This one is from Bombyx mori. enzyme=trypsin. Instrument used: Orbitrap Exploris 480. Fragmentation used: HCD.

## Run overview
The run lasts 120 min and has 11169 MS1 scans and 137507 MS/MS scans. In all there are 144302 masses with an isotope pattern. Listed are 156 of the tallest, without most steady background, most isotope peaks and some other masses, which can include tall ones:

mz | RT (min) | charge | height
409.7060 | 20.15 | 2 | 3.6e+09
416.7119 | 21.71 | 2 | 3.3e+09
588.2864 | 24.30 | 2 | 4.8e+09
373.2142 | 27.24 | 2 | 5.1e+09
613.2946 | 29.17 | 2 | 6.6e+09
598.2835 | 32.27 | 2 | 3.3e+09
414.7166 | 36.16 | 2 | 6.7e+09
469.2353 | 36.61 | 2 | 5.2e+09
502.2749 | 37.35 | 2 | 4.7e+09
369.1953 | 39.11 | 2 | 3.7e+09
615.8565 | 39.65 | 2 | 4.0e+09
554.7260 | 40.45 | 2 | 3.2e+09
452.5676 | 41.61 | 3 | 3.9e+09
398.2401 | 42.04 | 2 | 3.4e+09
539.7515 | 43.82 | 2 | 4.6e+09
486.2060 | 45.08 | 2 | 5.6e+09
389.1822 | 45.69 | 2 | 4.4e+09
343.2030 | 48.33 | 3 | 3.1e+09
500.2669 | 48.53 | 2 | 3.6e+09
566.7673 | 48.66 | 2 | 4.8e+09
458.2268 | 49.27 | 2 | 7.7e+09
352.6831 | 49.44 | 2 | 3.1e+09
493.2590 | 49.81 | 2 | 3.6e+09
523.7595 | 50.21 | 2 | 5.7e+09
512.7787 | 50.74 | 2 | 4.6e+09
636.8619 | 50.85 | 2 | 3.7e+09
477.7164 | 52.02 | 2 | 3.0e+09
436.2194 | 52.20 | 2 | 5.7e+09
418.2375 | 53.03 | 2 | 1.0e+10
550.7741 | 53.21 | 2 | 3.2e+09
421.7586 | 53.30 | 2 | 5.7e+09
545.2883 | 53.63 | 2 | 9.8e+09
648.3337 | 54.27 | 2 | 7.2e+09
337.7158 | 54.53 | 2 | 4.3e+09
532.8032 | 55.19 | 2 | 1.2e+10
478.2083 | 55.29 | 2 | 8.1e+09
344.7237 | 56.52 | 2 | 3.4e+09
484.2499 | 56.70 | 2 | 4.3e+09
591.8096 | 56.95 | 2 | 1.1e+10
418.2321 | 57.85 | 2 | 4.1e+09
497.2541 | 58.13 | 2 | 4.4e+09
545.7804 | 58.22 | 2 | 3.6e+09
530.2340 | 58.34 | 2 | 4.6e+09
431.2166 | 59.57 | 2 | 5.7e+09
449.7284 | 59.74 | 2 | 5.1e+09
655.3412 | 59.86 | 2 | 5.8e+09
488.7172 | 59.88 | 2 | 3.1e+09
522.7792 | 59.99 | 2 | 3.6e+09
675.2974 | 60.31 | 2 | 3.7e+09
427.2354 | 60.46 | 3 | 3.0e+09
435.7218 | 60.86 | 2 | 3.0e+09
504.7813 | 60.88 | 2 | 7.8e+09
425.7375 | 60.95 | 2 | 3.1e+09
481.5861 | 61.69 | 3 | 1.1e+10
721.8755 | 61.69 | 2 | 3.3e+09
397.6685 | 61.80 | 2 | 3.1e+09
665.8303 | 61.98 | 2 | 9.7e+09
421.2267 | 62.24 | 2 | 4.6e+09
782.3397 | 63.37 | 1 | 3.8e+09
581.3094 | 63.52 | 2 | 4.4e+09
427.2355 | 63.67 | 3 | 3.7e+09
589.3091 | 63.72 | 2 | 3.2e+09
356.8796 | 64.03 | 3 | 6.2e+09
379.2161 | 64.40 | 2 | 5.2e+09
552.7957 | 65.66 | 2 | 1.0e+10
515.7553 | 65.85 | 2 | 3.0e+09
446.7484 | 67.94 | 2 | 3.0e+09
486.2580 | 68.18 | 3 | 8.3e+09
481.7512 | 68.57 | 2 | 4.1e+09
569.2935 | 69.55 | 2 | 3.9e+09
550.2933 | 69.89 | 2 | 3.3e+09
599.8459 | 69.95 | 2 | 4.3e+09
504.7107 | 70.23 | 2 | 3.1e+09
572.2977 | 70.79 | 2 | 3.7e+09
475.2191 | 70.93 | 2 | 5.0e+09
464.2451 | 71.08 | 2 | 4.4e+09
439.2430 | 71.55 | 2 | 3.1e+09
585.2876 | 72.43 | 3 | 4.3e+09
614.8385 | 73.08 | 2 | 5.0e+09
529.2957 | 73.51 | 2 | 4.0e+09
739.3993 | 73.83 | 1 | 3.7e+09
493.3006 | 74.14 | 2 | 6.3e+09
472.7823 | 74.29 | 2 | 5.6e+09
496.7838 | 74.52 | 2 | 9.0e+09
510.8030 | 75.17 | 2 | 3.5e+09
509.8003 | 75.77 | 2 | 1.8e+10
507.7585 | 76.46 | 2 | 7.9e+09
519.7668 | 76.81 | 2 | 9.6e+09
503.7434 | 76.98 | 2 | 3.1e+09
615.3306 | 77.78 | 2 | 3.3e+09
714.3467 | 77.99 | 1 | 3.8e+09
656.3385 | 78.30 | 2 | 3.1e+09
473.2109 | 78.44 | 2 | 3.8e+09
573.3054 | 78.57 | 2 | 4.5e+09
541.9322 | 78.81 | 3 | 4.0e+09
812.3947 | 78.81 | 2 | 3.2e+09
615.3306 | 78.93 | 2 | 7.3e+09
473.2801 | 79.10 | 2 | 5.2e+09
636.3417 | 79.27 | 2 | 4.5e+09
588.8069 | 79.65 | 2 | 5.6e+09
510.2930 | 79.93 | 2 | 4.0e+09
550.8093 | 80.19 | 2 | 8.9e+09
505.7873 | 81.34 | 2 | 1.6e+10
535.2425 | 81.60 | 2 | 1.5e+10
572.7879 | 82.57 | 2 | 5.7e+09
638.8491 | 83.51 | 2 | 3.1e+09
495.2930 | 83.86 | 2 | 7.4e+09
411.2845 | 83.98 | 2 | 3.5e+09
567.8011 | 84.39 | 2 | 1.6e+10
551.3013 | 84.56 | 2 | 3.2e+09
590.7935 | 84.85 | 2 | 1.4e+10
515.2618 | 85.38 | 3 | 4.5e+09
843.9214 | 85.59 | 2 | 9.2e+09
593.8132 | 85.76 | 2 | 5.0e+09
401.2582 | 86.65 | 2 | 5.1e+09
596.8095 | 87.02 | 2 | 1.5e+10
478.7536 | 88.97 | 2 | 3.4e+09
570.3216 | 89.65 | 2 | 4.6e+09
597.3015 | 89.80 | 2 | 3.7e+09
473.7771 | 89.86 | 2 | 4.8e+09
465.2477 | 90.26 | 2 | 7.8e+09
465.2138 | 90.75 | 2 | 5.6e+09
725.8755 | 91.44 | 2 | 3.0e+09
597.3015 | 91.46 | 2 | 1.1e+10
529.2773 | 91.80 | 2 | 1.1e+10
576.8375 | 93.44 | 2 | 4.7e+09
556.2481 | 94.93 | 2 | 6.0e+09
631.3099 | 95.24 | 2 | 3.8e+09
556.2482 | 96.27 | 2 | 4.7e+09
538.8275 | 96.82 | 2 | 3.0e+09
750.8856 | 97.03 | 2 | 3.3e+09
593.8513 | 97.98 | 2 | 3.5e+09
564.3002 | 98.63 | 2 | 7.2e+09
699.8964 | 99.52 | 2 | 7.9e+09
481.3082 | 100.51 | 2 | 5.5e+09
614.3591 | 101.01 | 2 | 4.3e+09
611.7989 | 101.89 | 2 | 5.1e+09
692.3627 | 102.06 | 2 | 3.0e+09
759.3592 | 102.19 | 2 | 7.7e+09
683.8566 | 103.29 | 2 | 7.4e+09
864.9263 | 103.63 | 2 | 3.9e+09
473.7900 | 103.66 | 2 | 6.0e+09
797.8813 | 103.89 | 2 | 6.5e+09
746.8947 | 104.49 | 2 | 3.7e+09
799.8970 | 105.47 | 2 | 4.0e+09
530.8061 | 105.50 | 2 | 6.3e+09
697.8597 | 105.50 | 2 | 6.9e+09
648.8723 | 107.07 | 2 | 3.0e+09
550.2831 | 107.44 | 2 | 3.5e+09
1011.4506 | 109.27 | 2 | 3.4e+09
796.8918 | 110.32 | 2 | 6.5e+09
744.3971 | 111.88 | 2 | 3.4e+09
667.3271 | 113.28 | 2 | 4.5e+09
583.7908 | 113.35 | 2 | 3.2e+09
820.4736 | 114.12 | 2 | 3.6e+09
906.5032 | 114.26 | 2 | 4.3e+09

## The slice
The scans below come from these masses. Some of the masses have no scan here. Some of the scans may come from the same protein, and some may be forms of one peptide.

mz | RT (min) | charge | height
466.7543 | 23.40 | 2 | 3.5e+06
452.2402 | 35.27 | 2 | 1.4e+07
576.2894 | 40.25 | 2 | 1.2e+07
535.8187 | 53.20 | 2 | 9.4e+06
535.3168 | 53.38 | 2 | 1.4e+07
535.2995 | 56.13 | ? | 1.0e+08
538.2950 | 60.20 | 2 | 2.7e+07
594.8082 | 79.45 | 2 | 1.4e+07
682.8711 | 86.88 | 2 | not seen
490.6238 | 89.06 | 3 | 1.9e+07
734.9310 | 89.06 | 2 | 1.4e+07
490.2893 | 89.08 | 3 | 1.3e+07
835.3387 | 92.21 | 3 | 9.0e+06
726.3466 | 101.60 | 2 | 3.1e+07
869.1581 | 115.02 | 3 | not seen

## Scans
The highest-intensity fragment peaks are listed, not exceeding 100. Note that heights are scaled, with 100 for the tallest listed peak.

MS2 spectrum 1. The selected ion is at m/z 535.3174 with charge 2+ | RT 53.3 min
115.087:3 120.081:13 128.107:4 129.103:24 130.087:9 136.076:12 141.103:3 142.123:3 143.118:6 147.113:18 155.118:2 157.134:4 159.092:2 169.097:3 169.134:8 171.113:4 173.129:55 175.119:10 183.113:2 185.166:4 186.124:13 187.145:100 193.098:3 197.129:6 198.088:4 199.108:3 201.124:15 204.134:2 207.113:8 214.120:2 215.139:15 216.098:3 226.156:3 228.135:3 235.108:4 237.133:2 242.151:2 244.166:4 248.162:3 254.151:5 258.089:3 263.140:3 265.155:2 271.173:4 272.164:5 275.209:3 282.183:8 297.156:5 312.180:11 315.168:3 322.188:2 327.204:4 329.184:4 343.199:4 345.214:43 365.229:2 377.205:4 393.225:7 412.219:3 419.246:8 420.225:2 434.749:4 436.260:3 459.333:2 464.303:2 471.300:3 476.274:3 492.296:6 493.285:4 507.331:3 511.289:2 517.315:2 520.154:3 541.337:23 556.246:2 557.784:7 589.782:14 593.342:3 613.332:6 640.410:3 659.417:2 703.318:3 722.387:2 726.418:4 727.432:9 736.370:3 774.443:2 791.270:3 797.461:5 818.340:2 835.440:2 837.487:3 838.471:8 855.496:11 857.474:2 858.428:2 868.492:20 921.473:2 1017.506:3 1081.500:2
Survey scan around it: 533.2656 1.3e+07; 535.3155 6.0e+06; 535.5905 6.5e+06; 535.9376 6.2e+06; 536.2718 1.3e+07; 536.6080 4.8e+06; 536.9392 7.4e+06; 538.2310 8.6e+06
Peak annotations: y(1) +K (147.113); y(2) +T (248.162); y(3) +P (345.214); y(5) +PV (541.337); y(5)++ (271.173); y(6) +V (640.410); y(7) +S (727.432); y(8) +Q (855.496); b(2) +TI (215.139); b(3) +Q (343.199); y(1)-H2O (129.103); y(1)-NH3 (130.087); y(3)-H2O (327.204); y(8)-H2O (837.487); y(8)-NH3 (838.471); y(8)-H2O++ (419.246); b(2)-H2O (197.129); b(4)-H2O (412.219); b(5)-H2O (511.289); a(2) (187.145); internal QSV-H2O (297.156); internal QSV (315.168)
Assignment: TIQSVPVPTK [99%]
Protein: DUF7802 domain-containing protein (A0A8R2AVK2)
Probably co-isolated: TLNVPC[Carbamidomethyl]M[Oxidation]DAEALKK/3 at m/z 535.94, with y(2) (275.209); b(3) (329.184); y(4) (459.333); y(7) (774.443); y(8) (921.473); y(9) (1081.500)

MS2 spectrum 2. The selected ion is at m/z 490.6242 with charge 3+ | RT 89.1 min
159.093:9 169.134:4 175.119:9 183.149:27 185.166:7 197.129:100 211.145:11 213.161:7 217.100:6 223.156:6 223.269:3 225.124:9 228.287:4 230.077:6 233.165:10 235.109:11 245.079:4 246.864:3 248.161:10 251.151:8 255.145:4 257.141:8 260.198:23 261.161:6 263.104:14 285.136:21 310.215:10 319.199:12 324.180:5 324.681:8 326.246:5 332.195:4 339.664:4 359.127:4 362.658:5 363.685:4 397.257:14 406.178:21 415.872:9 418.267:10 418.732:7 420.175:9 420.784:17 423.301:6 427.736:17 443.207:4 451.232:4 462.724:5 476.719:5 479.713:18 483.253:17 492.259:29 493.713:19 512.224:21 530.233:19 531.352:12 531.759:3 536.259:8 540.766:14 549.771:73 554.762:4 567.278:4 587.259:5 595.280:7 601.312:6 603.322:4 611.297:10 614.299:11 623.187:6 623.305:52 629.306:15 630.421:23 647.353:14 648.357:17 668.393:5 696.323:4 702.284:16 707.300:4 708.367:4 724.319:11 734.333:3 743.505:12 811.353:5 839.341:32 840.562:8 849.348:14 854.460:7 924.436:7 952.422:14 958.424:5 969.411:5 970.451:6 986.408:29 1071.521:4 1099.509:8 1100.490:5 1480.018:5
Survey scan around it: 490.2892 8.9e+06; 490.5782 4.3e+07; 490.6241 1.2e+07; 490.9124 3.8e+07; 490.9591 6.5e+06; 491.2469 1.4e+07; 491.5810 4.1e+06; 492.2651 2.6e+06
Peak annotations: y(2) +TK (248.161); y(3) +A (319.199); y(4) +V (418.267); y(5) +L (531.352); y(6) +V (630.421); y(7) +I (743.505); y(8) +P (840.562); y(8)++ (420.784); b(2) +HF (285.136); b(4) +SA (443.207); b(5) +S (530.233); b(6) +V (629.306); b(7)++ +P (363.685); b(5)-H2O (512.224); b(6)-H2O (611.297); a(2) (257.141); a(6) (601.312)
Assignment: HFSASVPIVLVATK with an M+1 precursor [99%]
Protein: Ras-like GTP-binding protein RhoL (A0A8R2AHH7)

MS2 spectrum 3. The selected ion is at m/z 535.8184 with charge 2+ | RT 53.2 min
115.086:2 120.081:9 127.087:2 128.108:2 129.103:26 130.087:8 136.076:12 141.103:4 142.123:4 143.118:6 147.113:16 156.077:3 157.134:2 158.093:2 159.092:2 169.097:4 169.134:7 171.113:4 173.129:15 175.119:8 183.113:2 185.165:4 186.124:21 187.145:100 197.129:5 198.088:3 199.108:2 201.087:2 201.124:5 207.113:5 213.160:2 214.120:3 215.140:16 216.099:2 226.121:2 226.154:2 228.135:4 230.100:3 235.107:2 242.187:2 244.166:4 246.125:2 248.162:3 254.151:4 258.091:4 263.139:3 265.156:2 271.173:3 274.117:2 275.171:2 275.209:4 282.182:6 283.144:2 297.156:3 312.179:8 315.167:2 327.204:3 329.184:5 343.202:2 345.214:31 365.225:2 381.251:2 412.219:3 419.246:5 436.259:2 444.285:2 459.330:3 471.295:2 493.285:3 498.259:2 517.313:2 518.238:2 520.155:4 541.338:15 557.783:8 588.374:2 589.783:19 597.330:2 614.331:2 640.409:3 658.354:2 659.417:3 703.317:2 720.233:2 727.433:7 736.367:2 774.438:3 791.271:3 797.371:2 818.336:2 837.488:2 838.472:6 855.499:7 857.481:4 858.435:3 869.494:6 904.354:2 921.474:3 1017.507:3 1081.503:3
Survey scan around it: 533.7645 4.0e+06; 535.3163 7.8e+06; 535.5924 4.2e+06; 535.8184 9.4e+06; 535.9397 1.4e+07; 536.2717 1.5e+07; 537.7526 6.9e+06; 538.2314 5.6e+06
Peak annotations: y(1) +K (147.113); y(2) +T (248.162); y(3) +P (345.214); y(4) +V (444.285); y(5) +P (541.338); y(5)++ (271.173); y(6) +V (640.409); y(7) +S (727.433); y(8) +Q (855.499); b(2) +TI (215.140); b(3) +Q (343.202); y(1)-H2O (129.103); y(1)-NH3 (130.087); y(3)-H2O (327.204); y(8)-H2O (837.488); y(8)-NH3 (838.472); y(8)-H2O++ (419.246); b(2)-H2O (197.129); b(4)-H2O (412.219); a(2) (187.145); internal PT-CO (171.113); internal QS-H2O (198.088); internal PT (199.108); internal QS (216.099); internal QSV-H2O (297.156); internal QSV (315.167); internal IQS (329.184)
Assignment: TIQSVPVPTK with an M+1 precursor [99%]
Protein: DUF7802 domain-containing protein (A0A8R2AVK2)

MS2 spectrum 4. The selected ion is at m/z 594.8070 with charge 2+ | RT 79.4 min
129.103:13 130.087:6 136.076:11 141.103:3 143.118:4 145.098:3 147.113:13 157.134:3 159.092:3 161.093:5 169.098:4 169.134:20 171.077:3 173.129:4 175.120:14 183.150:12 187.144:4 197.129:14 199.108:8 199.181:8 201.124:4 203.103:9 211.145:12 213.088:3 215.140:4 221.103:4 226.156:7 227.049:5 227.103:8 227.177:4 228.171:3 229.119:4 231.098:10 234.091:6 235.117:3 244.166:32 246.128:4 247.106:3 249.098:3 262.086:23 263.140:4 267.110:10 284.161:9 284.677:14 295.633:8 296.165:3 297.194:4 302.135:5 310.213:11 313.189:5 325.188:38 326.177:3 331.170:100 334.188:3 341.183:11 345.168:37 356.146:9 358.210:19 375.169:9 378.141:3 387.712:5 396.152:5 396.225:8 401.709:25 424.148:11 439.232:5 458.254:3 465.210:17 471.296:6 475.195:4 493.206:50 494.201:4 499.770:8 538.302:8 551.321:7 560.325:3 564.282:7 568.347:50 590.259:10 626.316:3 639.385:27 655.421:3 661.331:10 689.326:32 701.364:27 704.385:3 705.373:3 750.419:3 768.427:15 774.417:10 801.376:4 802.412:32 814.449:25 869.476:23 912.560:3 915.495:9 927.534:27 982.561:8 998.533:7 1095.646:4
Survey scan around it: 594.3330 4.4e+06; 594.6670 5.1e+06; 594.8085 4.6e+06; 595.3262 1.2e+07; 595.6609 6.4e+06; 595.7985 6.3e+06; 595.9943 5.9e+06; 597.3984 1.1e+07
Peak annotations: y(1) +R (175.120); y(3) +YT (439.232); y(4) +V (538.302); y(5) +Y (701.364); y(6) +L (814.449); y(7) +L (927.534); b(2) +TC[Carbamidomethyl] (262.086); b(3) +L (375.169); a(2) (234.091); Imm-Y (136.076)
Assignment: TC[Carbamidomethyl]LLYVYTR [90%]
Protein: Ras-like GTP-binding protein RhoL (A0A8R2AHH7)

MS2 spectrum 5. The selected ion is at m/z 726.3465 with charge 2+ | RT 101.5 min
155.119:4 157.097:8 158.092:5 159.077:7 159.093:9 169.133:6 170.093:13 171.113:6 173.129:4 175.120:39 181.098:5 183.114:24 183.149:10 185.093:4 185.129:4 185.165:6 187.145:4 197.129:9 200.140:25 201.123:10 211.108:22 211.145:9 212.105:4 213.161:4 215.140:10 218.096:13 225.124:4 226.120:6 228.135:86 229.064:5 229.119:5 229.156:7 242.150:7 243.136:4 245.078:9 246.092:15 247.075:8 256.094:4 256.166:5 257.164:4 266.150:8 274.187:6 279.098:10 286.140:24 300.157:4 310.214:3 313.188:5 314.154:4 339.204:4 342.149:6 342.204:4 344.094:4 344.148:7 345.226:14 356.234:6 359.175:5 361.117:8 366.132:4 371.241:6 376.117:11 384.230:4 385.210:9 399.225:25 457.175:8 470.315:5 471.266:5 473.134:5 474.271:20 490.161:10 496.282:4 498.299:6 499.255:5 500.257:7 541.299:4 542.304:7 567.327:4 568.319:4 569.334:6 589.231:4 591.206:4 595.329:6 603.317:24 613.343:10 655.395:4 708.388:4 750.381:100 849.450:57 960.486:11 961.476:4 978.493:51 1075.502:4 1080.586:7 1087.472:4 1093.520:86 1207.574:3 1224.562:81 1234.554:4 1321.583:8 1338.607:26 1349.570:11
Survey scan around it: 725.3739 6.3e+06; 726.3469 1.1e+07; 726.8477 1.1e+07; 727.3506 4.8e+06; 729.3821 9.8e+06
Peak annotations: y(1) +R (175.120); y(2) +V (274.187); y(3) +A (345.226); y(4) +E (474.271); y(5) +E (603.317); y(6) +F (750.381); y(7) +V (849.450); y(8) +E (978.493); y(9) +D (1093.520); y(10) +M (1224.562); y(11) +N (1338.607); b(2) +IN (228.135); b(3) +M (359.175); y(1)-NH3 (158.092); y(2)-NH3 (257.164); y(8)-H2O (960.486); y(9)-H2O (1075.502); y(11)-NH3 (1321.583); b(2)-NH3 (211.108); b(3)-NH3 (342.149); b(4)-NH3 (457.175); a(2) (200.140); internal AV (171.113); internal EV-CO (201.123); internal NM-CO (218.096); internal EV (229.119); internal DE (245.078); internal NM (246.092); internal MD (247.075); internal EAV (300.157); internal DEV (344.148); internal NMD (361.117); internal MDE (376.117); internal NMDE (490.161)
Assignment: INMDEVFEEAVR [99%]
Protein: Ras-like GTP-binding protein RhoL (A0A8R2AHH7)

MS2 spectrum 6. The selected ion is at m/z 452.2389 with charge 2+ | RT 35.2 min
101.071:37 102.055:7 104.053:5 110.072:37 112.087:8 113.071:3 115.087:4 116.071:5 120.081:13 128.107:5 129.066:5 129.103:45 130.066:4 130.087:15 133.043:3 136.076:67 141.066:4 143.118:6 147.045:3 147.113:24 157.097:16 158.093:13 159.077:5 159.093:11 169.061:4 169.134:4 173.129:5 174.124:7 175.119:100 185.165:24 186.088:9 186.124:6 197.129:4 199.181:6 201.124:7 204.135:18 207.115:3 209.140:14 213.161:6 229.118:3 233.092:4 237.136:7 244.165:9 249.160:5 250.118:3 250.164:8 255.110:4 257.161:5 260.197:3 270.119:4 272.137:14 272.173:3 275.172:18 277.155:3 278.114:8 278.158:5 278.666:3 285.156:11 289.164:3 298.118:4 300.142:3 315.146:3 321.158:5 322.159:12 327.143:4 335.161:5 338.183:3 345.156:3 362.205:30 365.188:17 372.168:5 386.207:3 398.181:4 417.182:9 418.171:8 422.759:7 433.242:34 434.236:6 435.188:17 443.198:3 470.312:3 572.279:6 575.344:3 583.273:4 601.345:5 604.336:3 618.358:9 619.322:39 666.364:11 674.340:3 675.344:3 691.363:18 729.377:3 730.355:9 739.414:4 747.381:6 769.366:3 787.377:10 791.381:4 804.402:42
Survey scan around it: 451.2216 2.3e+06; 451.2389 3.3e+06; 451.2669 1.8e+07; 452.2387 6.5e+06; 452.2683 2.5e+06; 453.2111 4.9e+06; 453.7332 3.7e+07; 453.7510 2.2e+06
Peak annotations: y(1) +K (147.113); y(2) +G (204.135); y(3) +A (275.172); y(4) +S (362.205); y(5) +A (433.242); y(6) +W (619.322); y(7) +Q (747.381); y(8) +G (804.402); b(2) +VG (157.097); b(3) +Q (285.156); y(1)-NH3 (130.087); y(2)-H2O (186.124); y(7)-H2O (729.377); y(7)-NH3 (730.355); y(7)-H2O++ (365.188); y(8)-NH3 (787.377); a(2) (129.103); a(3) (257.161); internal WAS-H2O (327.143); internal WAS (345.156); internal GQW (372.168); Imm-Q (101.071); Imm-W (159.093)
Assignment: VGQWASAGK [99%]
Protein: DUF7802 domain-containing protein (A0A8R2AVK2)

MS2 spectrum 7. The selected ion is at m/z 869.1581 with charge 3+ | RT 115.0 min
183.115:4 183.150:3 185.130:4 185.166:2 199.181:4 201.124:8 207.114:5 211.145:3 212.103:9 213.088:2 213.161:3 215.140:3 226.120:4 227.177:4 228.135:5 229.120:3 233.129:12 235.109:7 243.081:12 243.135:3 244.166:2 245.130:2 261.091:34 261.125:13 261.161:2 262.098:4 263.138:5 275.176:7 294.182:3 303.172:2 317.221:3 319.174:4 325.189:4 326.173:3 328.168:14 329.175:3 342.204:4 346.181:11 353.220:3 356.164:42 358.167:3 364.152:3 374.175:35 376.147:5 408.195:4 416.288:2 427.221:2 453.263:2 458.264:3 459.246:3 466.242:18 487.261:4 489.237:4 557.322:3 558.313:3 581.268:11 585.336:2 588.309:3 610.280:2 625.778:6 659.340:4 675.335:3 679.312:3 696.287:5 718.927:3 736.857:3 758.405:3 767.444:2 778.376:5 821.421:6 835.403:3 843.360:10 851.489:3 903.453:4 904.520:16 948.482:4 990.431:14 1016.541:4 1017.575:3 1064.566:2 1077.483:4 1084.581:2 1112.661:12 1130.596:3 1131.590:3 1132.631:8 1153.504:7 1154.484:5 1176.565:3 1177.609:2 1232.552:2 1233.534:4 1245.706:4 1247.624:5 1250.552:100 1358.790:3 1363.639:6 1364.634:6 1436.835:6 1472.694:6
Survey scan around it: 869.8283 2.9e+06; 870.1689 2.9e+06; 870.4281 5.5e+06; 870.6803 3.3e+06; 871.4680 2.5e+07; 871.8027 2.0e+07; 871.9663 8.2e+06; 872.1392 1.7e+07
Peak annotations: y(3) +AVK (317.221); y(4) +V (416.288); y(8) (904.520); y(10) +DI (1132.631); y(11) +I (1245.706); y(12) +L (1358.790); b(2) +YA (235.109); b(3) +E (364.152); b(6) +PFA (679.312); b(7) +V (778.376); b(8) +G (835.403); b(9) +L (948.482); y(10)-NH3++ (558.313); y(21)-H2O++ (1112.661); b(11)-H2O (1130.596); a(2) (207.114); b(11)-H2O iso1 (1131.590)
Assignment: YAEPFAVGLVTVLIDIPYDIVAVK [90%]
Protein: DUF7802 domain-containing protein (A0A8R2AVK2)

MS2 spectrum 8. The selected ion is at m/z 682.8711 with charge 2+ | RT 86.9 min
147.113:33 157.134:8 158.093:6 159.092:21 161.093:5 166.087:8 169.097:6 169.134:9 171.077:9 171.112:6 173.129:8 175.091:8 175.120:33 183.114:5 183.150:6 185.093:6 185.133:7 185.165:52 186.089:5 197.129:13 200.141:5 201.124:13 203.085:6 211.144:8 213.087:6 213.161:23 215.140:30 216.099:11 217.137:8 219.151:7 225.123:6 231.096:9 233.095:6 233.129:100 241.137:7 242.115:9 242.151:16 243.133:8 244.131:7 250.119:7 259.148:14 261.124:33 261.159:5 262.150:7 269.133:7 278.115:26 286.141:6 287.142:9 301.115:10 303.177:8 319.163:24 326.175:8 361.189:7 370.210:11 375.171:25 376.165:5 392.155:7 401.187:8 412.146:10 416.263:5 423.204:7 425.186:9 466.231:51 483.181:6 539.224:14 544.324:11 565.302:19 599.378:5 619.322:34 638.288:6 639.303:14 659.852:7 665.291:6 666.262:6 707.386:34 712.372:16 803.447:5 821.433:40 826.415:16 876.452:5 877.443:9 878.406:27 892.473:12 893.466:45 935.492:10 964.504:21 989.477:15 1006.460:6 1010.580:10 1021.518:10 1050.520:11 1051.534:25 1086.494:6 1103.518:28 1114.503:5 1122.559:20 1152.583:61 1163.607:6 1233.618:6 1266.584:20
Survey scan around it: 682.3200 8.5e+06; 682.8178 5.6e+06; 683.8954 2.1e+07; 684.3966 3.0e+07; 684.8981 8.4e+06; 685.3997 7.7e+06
Peak annotations: y(1) +R (175.120); y(3) +GA (303.177); y(4) +L (416.263); y(5) +Q (544.324); y(6) +Y (707.386); y(7) +W (893.466); y(8) +A (964.504); y(9) +S (1051.534); y(10) +T (1152.583); b(2) +LV (213.161); y(1)-NH3 (158.093); a(2) (185.165); internal LGA (242.151); internal QLGA (370.210); Imm-W (159.092)
Assignment: LVTSAWYQLGAR [99%]
Protein: Protein hook (A0A8R2QRQ5)
Probably co-isolated: PYNYNFVFGDK/2 at m/z 682.32, with y(1) (147.113); b(2) (261.124); y(3) (319.163); b(3) (375.171); y(4) (466.231); y(5) (565.302); y(6) (712.372); y(7) (826.415); y(8) (989.477); y(9) (1103.518); y(10) (1266.584)

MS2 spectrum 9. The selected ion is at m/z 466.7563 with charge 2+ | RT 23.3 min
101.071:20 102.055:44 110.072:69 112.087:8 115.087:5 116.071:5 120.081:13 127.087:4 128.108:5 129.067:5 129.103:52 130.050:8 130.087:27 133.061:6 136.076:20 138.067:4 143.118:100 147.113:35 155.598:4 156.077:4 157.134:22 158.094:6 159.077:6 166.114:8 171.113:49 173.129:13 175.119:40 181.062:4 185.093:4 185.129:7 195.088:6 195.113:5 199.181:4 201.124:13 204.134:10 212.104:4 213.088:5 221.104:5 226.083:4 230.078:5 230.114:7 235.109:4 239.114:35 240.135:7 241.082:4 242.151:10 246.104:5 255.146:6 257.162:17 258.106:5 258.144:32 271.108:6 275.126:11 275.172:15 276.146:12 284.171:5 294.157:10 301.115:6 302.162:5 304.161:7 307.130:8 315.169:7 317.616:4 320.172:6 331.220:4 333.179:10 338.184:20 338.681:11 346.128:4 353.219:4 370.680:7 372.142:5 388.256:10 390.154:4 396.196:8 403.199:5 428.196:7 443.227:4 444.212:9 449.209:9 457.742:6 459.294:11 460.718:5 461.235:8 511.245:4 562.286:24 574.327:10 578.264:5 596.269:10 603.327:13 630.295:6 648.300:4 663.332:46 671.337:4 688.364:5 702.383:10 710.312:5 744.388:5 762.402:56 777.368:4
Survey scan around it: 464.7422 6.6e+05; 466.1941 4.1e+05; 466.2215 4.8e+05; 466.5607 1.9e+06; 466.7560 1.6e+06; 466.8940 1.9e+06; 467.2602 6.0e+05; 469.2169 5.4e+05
Peak annotations: y(1) +K (147.113); y(2) +G (204.134); y(3) +E (333.179); y(4) +Q (461.235); y(5) +T (562.286); y(6) +T (663.332); y(7) +V (762.402); b(2) +AV (171.113); y(1)-H2O (129.103); y(1)-NH3 (130.087); y(3)-H2O (315.169); y(4)-H2O (443.227); y(4)-NH3 (444.212); y(7)-H2O (744.388); b(4)-H2O (353.219); a(2) (143.118); Imm-Q (101.071); Imm-E (102.055)
Assignment: AVVTTQEGK [99%]
Protein: Ras-like GTP-binding protein RhoL (A0A8R2AHH7)

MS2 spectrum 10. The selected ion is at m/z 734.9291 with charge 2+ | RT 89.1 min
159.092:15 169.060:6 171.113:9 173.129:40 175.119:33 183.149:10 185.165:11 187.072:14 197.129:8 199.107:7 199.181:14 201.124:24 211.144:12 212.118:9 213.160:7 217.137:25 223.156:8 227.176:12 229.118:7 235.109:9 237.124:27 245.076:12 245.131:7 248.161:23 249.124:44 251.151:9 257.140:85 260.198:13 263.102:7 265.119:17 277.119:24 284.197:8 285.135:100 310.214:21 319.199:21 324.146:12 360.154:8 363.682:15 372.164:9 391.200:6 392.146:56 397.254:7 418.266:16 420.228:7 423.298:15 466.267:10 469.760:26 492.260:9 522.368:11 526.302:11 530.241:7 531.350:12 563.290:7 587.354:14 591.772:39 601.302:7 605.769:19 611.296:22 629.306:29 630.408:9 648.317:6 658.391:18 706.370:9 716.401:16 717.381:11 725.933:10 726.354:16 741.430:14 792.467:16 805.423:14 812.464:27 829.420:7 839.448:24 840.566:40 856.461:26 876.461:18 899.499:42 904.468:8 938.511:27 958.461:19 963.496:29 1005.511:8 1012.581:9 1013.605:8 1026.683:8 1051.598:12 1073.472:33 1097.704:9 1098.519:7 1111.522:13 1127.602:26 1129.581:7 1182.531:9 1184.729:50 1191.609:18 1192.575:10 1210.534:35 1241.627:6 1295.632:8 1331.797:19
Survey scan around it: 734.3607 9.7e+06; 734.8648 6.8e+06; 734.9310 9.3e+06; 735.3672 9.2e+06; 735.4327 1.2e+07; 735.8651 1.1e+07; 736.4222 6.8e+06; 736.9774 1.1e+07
Peak annotations: y(2) +TK (248.161); y(3) +A (319.199); y(4) +V (418.266); y(5) +L (531.350); y(8) +PIV (840.566); y(11) +ASV (1097.704); y(12) +S (1184.729); y(13) +F (1331.797); b(2) +HF (285.135); b(3) +S (372.164); b(5) +AS (530.241); b(6) +V (629.306); b(7) +P (726.354); b(7)++ (363.682); b(8) +I (839.448); b(8)++ (420.228); b(9) +V (938.511); b(9)++ (469.760); b(10) +L (1051.598); b(10)++ (526.302); b(6)-H2O (611.296); a(2) (257.140); prec-H2O++ (725.933); internal LVA (284.197); internal VPI (310.214); internal PIVL (423.298); internal PIVLV (522.368)
Assignment: HFSASVPIVLVATK [99%]
Protein: Ras-like GTP-binding protein RhoL (A0A8R2AHH7)

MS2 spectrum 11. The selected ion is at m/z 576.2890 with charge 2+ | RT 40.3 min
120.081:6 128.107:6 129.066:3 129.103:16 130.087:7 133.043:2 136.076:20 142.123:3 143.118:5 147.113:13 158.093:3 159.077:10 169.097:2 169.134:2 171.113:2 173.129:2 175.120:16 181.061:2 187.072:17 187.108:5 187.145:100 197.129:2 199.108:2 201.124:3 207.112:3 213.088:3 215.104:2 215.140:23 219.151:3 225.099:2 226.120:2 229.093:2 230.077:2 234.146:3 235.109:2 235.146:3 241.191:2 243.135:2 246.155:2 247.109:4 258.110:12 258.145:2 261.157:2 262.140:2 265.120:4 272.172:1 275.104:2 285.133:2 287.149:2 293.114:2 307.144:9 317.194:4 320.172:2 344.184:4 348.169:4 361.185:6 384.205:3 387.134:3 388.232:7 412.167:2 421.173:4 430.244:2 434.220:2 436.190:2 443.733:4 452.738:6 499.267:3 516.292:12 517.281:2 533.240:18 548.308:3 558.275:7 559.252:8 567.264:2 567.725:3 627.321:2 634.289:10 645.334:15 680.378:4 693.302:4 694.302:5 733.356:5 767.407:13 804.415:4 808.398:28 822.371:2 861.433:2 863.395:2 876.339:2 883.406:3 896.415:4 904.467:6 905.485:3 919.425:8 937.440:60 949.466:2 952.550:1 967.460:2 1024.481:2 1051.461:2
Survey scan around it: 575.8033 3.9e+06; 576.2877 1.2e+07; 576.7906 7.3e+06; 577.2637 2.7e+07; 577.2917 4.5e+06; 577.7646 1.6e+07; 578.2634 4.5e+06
Peak annotations: y(1) +R (175.120); y(2) +A (246.155); y(3) +A (317.194); y(4) +A (388.232); y(5) +Q (516.292); y(6) +E (645.334); y(7) +Y (808.398); y(8) +E (937.440); b(2) +TI (215.140); b(3) +E (344.184); y(1)-NH3 (158.093); y(5)-NH3 (499.267); y(6)-H2O (627.321); y(8)-H2O (919.425); b(2)-H2O (197.129); a(2) (187.145); internal IE (243.135); internal EY-CO (265.120); internal EY-H2O (275.104); internal EY (293.114); Imm-Y (136.076)
Assignment: TIEYEQAAAR [99%]
Protein: Protein hook (A0A8R2QRQ5)
Probably co-isolated: DAAYVTPEC[Carbamidomethyl]K/2 at m/z 577.26, with y(1) (147.113); b(2) (187.072); b(3) (258.110); y(2) (307.144); b(4) (421.173); y(3) (436.190); y(4) (533.240); y(5) (634.289); y(6) (733.356); y(7) (896.415); y(8) (967.460)

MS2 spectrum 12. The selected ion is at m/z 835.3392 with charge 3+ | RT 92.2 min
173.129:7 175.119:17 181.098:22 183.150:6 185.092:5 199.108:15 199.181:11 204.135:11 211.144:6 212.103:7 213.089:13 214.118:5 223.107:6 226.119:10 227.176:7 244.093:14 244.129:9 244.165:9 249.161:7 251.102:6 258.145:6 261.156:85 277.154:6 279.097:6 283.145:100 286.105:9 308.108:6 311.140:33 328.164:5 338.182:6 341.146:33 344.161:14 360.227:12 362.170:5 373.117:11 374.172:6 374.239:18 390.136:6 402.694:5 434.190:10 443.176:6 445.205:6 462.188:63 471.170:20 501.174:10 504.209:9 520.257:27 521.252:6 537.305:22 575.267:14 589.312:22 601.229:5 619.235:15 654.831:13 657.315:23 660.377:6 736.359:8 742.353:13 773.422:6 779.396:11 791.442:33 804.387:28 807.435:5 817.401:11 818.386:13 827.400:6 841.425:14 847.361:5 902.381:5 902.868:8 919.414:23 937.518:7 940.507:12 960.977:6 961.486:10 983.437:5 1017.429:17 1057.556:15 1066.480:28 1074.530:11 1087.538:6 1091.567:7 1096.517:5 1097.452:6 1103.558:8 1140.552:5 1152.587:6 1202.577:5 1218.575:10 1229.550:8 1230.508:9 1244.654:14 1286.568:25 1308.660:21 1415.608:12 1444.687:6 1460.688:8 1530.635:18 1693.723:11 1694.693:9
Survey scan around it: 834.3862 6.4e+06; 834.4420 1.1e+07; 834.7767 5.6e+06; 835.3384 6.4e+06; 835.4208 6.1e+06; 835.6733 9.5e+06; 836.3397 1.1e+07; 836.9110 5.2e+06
Peak annotations: y(2) +GK (204.135); y(3) +G (261.156); y(4) +V (360.227); y(5) +C[Carbamidomethyl] (520.257); y(6) +H (657.315); y(7) +F (804.387); y(7)++ (402.694); y(8) +D (919.414); y(9) +F (1066.480); y(10) +Y (1229.550); y(11) +G (1286.568); y(12) +E (1415.608); y(13) +D (1530.635); y(14)++ +Y (847.361); y(17)++ +PDQ (1017.429); b(2) +YF (311.140); b(3) +C[Carbamidomethyl] (471.170); y(3)-NH3 (244.129); y(8)-NH3 (902.381); y(15)-NH3++ (902.868); a(2) (283.145); a(3) (443.176); internal VGG (214.118); internal PDQ (341.146); internal C[Carbamidomethyl]PD (373.117); internal C[Carbamidomethyl]PDQ (501.174); internal PDQY (504.209); internal PDQYD (619.235)
Assignment: YFC[Carbamidomethyl]PDQYDEGYFDFHC[Carbamidomethyl]VGGK [99%]
Protein: DUF7802 domain-containing protein (A0A8R2AVK2)

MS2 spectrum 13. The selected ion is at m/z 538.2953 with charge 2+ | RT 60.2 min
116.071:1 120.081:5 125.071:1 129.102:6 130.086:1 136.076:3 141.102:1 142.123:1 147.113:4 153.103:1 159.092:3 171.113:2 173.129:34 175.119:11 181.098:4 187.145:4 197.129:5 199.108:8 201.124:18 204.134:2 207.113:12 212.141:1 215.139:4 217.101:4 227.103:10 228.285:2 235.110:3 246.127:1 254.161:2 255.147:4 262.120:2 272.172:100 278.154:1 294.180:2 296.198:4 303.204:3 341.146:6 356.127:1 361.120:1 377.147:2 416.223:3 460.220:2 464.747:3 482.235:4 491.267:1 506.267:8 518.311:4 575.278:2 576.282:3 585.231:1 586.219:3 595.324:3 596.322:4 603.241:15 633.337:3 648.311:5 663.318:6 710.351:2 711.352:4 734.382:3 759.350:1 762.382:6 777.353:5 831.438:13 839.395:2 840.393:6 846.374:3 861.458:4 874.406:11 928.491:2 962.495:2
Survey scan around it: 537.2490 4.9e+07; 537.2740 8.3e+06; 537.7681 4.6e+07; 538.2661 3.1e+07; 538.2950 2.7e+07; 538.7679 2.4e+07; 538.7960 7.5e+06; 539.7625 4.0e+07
Peak annotations: y(1) +K (147.113); y(2) +G (204.134); y(3) +V (303.204); y(5) +GM (491.267); y(7) +GD (663.318); y(8) +V (762.382); y(9) +V (861.458); y(10) +T (962.495); b(2) +IT (215.139); y(1)-H2O (129.102); y(1)-NH3 (130.086); b(2)-H2O (197.129); b(3)-H2O (296.198); a(2) (187.145)
Assignment: ITVVGDGMVGK [90%]
Protein: Ras-like GTP-binding protein RhoL (A0A8R2AHH7)
Probably co-isolated: SFEDIGSYR/2 at m/z 537.25, with y(1) (175.119); b(2) (235.110); y(4) (482.235); y(5) (595.324); y(6) (710.351); y(7) (839.395)

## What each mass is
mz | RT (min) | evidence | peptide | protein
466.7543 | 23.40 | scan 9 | AVVTTQEGK | Ras-like GTP-binding protein RhoL (A0A8R2AHH7)
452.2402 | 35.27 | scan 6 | VGQWASAGK | DUF7802 domain-containing protein (A0A8R2AVK2)
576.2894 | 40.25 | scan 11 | TIEYEQAAAR | Protein hook (A0A8R2QRQ5)
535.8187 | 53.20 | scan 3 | TIQSVPVPTK with an M+1 precursor | DUF7802 domain-containing protein (A0A8R2AVK2)
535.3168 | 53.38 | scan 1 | TIQSVPVPTK | DUF7802 domain-containing protein (A0A8R2AVK2)
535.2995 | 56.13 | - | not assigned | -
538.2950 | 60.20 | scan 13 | ITVVGDGMVGK | Ras-like GTP-binding protein RhoL (A0A8R2AHH7)
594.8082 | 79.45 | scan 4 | TC[Carbamidomethyl]LLYVYTR | Ras-like GTP-binding protein RhoL (A0A8R2AHH7)
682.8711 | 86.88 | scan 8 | LVTSAWYQLGAR | Protein hook (A0A8R2QRQ5)
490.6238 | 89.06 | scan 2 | HFSASVPIVLVATK with an M+1 precursor | Ras-like GTP-binding protein RhoL (A0A8R2AHH7)
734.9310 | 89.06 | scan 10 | HFSASVPIVLVATK | Ras-like GTP-binding protein RhoL (A0A8R2AHH7)
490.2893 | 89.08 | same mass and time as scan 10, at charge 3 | HFSASVPIVLVATK | Ras-like GTP-binding protein RhoL (A0A8R2AHH7)
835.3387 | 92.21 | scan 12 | YFC[Carbamidomethyl]PDQYDEGYFDFHC[Carbamidomethyl]VGGK | DUF7802 domain-containing protein (A0A8R2AVK2)
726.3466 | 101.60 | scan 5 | INMDEVFEEAVR | Ras-like GTP-binding protein RhoL (A0A8R2AHH7)
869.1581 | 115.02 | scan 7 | YAEPFAVGLVTVLIDIPYDIVAVK | DUF7802 domain-containing protein (A0A8R2AVK2)

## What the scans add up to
- Scans 1, 3, 6, 7 and 12: 4 peptides of DUF7802 domain-containing protein (A0A8R2AVK2). These scans cover residues 125-148, 198-206, 334-353 and 397-406 of its 411 residues.
- Scans 2, 4, 5, 9, 10 and 13: 5 peptides of Ras-like GTP-binding protein RhoL (A0A8R2AHH7). These scans cover residues 9-28, 106-119, 128-136 and 156-167 of its 183 residues.
- Scans 8 and 11: 2 peptides of Protein hook (A0A8R2QRQ5). These scans cover residues 351-360 and 628-639 of its 681 residues.